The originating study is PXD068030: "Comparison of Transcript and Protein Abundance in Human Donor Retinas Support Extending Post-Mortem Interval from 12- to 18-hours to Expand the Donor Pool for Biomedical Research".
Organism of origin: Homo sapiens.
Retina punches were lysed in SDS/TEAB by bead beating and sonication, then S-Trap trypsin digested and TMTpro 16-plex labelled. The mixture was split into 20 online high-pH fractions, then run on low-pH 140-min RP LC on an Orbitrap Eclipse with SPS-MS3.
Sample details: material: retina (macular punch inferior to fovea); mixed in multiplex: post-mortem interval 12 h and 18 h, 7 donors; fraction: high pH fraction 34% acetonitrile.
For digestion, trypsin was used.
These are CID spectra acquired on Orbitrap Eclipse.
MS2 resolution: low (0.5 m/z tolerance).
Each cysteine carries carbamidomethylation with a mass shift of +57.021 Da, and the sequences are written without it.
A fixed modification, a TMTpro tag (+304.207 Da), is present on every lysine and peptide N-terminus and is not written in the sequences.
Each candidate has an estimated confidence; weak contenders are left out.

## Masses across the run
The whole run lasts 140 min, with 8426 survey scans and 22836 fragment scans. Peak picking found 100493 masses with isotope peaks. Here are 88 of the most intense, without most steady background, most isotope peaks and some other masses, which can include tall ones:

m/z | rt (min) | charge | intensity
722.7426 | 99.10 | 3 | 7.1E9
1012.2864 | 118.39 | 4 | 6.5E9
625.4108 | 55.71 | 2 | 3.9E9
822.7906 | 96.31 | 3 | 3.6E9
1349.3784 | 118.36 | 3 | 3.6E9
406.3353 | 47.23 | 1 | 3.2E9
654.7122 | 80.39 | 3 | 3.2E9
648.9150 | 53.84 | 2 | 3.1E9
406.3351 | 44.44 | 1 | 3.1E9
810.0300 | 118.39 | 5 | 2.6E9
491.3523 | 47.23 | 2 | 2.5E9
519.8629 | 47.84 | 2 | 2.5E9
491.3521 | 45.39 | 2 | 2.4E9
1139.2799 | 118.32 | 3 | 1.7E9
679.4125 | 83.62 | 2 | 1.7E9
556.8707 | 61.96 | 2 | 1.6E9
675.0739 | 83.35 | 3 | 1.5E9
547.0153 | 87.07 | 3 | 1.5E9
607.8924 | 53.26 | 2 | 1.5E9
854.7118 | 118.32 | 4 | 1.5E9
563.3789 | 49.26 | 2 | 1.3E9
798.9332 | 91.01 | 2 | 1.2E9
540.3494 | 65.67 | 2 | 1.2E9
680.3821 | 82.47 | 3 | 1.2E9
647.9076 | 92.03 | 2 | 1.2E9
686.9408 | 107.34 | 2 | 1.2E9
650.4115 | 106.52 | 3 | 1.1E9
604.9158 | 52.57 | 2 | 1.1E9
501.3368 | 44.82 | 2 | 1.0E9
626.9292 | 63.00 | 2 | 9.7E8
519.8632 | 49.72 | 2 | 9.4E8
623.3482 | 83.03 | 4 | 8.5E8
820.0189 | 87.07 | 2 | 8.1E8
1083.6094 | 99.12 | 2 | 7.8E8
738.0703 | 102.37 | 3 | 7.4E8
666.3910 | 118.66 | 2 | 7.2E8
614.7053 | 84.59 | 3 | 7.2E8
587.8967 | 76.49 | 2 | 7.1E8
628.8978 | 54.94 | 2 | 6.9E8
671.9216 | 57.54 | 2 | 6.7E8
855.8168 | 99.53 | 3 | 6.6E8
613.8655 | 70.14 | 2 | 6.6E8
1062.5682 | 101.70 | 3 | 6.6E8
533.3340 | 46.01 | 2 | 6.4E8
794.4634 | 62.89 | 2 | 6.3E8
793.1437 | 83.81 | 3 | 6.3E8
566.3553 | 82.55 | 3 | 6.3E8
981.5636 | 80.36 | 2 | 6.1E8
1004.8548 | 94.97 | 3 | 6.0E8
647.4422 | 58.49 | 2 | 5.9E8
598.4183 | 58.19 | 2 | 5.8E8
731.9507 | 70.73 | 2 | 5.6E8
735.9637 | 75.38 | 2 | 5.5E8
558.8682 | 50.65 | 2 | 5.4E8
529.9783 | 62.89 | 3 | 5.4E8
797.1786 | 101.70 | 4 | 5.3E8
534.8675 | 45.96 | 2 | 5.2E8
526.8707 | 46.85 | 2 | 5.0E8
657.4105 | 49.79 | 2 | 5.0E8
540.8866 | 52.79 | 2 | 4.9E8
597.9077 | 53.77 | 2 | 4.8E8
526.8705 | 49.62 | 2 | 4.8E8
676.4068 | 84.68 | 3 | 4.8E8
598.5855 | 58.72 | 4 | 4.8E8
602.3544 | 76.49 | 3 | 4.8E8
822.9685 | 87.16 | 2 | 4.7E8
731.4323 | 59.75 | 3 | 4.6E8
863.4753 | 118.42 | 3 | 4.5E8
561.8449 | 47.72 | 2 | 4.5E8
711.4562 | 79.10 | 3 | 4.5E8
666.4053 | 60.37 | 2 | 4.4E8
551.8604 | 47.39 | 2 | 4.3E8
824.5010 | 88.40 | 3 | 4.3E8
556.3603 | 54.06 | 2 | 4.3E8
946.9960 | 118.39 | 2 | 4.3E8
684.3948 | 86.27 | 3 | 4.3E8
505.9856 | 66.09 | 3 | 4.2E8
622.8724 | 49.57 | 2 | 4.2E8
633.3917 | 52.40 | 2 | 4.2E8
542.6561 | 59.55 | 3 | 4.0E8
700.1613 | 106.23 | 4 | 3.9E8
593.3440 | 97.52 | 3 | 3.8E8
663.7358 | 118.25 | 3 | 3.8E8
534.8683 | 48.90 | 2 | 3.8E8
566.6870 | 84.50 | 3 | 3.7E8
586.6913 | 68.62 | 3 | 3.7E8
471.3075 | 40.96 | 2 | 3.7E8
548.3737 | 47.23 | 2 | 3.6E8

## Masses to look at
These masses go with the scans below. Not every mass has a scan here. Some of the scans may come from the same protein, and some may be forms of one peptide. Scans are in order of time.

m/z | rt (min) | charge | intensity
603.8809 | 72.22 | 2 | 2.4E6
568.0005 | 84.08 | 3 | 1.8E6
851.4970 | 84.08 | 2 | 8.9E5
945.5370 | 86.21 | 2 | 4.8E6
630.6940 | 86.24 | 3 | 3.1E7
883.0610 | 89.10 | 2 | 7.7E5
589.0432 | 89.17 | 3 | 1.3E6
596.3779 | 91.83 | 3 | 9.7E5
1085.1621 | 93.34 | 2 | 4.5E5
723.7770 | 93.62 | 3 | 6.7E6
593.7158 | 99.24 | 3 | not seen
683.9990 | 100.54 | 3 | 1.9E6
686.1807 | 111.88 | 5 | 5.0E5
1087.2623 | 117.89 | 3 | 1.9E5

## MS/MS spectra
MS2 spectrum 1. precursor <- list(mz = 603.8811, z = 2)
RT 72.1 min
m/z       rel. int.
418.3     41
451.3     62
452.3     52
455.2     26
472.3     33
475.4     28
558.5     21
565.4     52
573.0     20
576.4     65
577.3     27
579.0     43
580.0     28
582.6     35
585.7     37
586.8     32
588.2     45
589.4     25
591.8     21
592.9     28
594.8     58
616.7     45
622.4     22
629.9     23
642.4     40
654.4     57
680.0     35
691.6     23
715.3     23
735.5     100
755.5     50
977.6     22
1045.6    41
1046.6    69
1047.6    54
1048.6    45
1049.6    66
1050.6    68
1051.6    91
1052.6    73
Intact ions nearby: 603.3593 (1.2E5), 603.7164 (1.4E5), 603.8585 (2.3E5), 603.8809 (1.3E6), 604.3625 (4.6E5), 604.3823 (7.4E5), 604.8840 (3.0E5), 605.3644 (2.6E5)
Explained peaks: 472.3: y4, 642.4: y6 +GL, 755.5: y7 +I, 565.4: b2 +FI, 622.4: b3 +G, 735.5: b4 +L, 455.2: y4-NH3, 594.8: parent-H2O^2
Sequences that fit:
1. FIGLPLSR 95%

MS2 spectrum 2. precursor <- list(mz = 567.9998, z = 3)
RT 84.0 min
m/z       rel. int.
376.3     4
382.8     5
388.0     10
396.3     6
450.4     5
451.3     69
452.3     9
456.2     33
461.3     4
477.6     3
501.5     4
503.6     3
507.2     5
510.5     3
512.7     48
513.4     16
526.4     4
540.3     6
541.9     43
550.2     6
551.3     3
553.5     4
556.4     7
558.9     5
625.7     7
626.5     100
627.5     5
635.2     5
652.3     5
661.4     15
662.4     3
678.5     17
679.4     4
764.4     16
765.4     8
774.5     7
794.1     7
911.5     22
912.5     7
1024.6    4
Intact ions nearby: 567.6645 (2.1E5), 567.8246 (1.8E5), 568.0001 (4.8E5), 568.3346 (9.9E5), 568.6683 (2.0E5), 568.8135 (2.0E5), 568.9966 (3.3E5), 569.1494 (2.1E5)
Explained peaks: 451.3: y1 +K, 678.5: y3 +NL, 396.3: y4^2 +L, 764.4: b4, 382.8: b4^2, 911.5: b5 +F, 456.2: b5^2, 1024.6: b6 +L, 512.7: b6^2, 626.5: b8^2 +NL, 661.4: y3-NH3, 388.0: y4-NH3^2, 452.3: y1 M+1, 662.4: y3-NH3 M+1, 679.4: y3 M+1, 765.4: b4 M+1, 912.5: b5 M+1
Sequences that fit:
1. CLDAFLNLK 98%

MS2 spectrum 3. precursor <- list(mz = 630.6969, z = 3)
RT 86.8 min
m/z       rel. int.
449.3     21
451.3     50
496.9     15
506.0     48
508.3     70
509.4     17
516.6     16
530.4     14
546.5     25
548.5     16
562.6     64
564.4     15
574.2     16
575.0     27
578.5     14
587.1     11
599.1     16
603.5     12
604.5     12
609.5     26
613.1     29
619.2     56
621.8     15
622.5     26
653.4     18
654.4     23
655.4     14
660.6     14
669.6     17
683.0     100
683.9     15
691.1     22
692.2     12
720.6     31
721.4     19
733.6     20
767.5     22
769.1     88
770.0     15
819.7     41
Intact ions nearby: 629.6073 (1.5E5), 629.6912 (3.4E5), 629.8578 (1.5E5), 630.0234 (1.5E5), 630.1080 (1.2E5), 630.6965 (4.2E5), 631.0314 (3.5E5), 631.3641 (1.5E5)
Explained peaks: 654.4: y6, 767.5: y7 +I, 449.3: b5^2, 506.0: b6^2 +L, 562.6: b7^2 +L, 619.2: b8^2 +I, 669.6: b9^2 +T, 733.6: b10^2 +Q, 769.1: b11^2 +A, 819.7: b12^2 +T
Sequences that fit:
1. HDLINLLITQATPH 85%

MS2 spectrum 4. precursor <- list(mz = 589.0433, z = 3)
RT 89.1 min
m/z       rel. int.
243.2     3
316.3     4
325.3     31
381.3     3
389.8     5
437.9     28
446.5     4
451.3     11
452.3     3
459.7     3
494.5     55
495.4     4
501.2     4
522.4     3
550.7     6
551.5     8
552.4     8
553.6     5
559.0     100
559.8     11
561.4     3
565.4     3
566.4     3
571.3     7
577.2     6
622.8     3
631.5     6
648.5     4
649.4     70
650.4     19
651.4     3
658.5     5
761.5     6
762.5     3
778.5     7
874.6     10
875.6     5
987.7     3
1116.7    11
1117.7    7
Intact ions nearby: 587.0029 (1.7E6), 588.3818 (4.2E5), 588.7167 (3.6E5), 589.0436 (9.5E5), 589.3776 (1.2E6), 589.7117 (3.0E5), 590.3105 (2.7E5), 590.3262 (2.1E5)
Explained peaks: 451.3: y1 +K, 552.4: y2 +T, 649.4: y3 +P, 325.3: y3^2, 778.5: y4 +E, 389.8: y4^2, 446.5: y5^2 +L, 761.5: b4, 874.6: b5 +I, 987.7: b6 +L, 494.5: b6^2, 1116.7: b7 +E, 559.0: b7^2, 631.5: y3-H2O, 650.4: y3 M+1, 762.5: b4 M+1, 875.6: b5 M+1
Sequences that fit:
1. FPVLILEPTK 99%

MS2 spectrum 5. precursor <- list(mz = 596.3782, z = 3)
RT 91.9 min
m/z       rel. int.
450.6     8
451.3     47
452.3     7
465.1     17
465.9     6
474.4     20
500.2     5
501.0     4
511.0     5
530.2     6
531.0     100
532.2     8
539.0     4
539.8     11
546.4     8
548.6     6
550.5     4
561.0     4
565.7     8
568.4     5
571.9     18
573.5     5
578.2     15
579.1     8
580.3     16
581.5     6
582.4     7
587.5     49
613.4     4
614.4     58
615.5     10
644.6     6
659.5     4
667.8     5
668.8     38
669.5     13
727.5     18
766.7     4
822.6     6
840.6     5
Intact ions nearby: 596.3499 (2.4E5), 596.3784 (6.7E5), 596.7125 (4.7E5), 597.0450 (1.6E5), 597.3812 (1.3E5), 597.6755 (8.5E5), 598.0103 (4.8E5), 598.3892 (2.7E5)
Explained peaks: 451.3: y1 +K, 614.4: y2 +Y, 727.5: y3 +I, 840.6: y4 +L, 474.4: b6^2, 531.0: b7^2 +L, 587.5: b8^2 +I, 668.8: b9^2 +Y, 822.6: y4-H2O, 452.3: y1 M+1, 615.5: y2 M+1
Sequences that fit:
1. SIVETILIYK 90%

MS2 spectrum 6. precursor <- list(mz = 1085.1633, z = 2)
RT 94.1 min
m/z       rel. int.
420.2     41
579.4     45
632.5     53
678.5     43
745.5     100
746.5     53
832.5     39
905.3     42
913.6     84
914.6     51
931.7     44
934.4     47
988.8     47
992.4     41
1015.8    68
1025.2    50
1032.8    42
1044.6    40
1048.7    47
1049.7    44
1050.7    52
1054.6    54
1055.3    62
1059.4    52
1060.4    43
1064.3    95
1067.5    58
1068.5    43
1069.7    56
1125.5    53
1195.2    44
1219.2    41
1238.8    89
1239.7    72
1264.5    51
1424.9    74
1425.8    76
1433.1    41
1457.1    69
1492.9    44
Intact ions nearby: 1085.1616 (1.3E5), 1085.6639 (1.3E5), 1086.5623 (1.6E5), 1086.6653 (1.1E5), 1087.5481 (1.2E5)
Explained peaks: 579.4: y2 +QK, 678.5: y3 +V, 1238.8: y8, 1424.9: y10 +SV, 420.2: b1 +D, 632.5: b3 +IV, 745.5: b4 +I, 832.5: b5 +S, 931.7: b6 +V, 1050.7: y6-H2O, 913.6: b6-H2O, 746.5: b4 M+1, 914.6: b6-H2O M+1, 1239.7: y8 M+1, 1425.8: y10 M+1
Sequences that fit:
1. DIVISVGIYNLVQK 99%

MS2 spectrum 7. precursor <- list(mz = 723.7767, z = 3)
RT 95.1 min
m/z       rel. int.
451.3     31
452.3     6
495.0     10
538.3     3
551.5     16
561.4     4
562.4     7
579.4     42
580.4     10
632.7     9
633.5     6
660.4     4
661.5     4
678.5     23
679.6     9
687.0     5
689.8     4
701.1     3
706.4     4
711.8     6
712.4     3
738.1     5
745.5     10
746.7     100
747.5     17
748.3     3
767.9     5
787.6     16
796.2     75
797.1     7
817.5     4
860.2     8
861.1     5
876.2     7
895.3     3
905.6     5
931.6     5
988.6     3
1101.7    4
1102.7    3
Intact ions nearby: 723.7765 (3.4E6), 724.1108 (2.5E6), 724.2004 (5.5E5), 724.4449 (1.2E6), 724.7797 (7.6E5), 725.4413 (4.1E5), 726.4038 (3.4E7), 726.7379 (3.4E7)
The same neutral mass as scan 6, in a different charge state. The peaks in common include that scan's b4, b6, y2 and y3.
Explained peaks: 451.3: y1 +K, 579.4: y2 +Q, 678.5: y3 +V, 905.6: y5 +NL, 745.5: b4, 931.6: b6 +SV, 988.6: b7 +G, 495.0: b7^2, 1101.7: b8 +I, 551.5: b8^2, 632.7: b9^2 +Y, 746.7: b11^2 +NL, 796.2: b12^2 +V, 860.2: b13^2 +Q, 561.4: y2-H2O, 562.4: y2-NH3, 452.3: y1 M+1, 580.4: y2 M+1, 679.6: y3 M+1, 1102.7: b8 M+1
Sequences that fit:
1. DIVISVGIYNLVQK 99%

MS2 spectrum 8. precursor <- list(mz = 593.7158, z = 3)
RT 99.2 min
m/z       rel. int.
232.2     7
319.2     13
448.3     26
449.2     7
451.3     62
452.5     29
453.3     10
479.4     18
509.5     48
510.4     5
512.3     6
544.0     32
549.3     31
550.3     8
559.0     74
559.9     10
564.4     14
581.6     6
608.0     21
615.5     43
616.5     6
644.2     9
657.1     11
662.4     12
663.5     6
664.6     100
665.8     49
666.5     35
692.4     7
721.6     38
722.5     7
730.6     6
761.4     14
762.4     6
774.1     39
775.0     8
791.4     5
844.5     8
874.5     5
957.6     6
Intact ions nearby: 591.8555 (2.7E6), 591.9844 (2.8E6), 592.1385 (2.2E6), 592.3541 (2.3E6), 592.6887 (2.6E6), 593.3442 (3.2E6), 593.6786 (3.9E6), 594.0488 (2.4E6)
Explained peaks: no ion series assigned
Sequences that fit: unknown

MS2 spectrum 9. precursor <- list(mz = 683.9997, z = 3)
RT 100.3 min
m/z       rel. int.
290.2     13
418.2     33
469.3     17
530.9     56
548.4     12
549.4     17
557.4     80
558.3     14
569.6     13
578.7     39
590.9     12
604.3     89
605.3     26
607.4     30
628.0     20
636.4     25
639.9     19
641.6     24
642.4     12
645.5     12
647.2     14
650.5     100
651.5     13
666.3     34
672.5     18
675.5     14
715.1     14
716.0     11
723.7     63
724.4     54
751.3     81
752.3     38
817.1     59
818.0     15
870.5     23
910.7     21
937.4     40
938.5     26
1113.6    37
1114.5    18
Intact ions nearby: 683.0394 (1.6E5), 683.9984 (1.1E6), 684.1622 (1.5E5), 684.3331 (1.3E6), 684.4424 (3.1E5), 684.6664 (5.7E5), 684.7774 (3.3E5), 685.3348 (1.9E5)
Explained peaks: 290.2: y2 +DR, 418.2: y3 +Q, 604.3: y4 +W, 751.3: y5 +F, 937.4: y6 +W, 469.3: y6^2, 590.9: y8^2 +NE, 549.4: b2 +ML, 636.4: b3 +S, 870.5: b5 +SF, 1113.6: b7 +NE, 557.4: b7^2, 650.5: b8^2 +W, 723.7: b9^2 +F, 817.1: b10^2 +W, 548.4: b7-H2O^2, 715.1: b9-H2O^2, 605.3: y4 M+1, 752.3: y5 M+1, 1114.5: b7 M+1
Sequences that fit:
1. MLSSFNEWFWQDR 99%

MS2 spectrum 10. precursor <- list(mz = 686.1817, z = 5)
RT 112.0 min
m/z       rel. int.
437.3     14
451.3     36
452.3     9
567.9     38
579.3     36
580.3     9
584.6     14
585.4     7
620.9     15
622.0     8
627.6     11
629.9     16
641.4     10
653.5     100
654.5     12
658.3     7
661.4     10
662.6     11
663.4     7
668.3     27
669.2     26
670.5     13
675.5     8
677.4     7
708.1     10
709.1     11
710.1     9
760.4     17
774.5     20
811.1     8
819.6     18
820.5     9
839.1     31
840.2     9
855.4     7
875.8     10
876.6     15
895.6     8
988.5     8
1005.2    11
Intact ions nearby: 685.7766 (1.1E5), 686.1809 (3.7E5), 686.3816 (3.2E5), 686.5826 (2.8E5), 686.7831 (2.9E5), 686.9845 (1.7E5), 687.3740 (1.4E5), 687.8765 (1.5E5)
Explained peaks: 451.3: y1 +K, 579.3: y2 +Q, 653.5: y9^2, 774.5: y11^2 +EL, 839.1: y12^2 +E, 895.6: y13^2 +I, 661.4: b3 +NLE, 760.4: b4 +V, 567.9: b7^2 +LNF, 1005.2: b14^2, 675.5: y3-NH3, 855.4: b5-H2O, 452.3: y1 M+1, 580.3: y2 M+1
Sequences that fit:
1. NLEVLNFFNNQIEELPTQISSLQK 90%

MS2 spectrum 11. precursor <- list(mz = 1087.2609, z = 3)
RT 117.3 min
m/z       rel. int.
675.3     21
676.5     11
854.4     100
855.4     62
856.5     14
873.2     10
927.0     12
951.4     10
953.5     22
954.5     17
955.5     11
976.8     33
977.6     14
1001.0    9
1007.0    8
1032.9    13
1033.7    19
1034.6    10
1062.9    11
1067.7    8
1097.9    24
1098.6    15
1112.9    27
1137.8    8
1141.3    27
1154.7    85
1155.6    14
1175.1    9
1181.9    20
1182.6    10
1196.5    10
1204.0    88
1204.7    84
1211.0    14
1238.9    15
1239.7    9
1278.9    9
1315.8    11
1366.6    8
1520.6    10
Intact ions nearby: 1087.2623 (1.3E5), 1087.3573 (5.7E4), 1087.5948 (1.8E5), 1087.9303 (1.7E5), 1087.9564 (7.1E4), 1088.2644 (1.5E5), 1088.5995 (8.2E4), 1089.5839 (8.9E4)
Explained peaks: 854.4: y9, 953.5: y10 +V, 675.3: b3 +LAW, 927.0: b14^2, 976.8: b15^2 +V, 1097.9: b17^2 +LE, 1204.0: b19^2 +LV, 1067.7: a7, 1032.9: y20^2 or b16^2, 1196.5: y23^2 or b8, 676.5: b3 M+1, 855.4: y9 M+1
Sequences that fit:
1. LAWPPLLTADSGYYVLELVPSAQPGAAR 60%

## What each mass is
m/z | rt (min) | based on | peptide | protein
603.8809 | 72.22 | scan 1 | FIGLPLSR | CERS4
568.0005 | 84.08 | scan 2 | CLDAFLNLK | GSTM5
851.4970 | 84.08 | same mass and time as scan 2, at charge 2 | CLDAFLNLK | GSTM5
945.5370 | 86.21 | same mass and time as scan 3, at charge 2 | HDLINLLITQATPH | PGAP1
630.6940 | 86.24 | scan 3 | HDLINLLITQATPH | PGAP1
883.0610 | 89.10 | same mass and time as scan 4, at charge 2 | FPVLILEPTK | MAP3K5
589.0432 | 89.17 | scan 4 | FPVLILEPTK | MAP3K5
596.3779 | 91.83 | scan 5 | SIVETILIYK | MAP3K5
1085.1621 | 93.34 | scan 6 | DIVISVGIYNLVQK | XRCC6
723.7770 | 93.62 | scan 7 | DIVISVGIYNLVQK | XRCC6
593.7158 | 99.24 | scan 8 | no label | -
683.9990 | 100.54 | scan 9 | MLSSFNEWFWQDR | CERS4
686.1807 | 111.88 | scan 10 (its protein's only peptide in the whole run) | NLEVLNFFNNQIEELPTQISSLQK | RSU1 (rests on one peptide)
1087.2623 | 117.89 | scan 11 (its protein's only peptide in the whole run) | LAWPPLLTADSGYYVLELVPSAQPGAAR (uncertain) | VWA1, if the peptide is right (rests on one peptide)

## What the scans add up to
- Scans 1 and 9: 2 peptides of Ceramide synthase 4 (CERS4, Q9HA82). These scans cover residues 1-13 and 59-66 of its 394 residues.
- Scans 4 and 5: 2 peptides of Mitogen-activated protein kinase kinase kinase 5 (MAP3K5, Q99683). These scans cover residues 513-522 and 559-568 of its 1374 residues.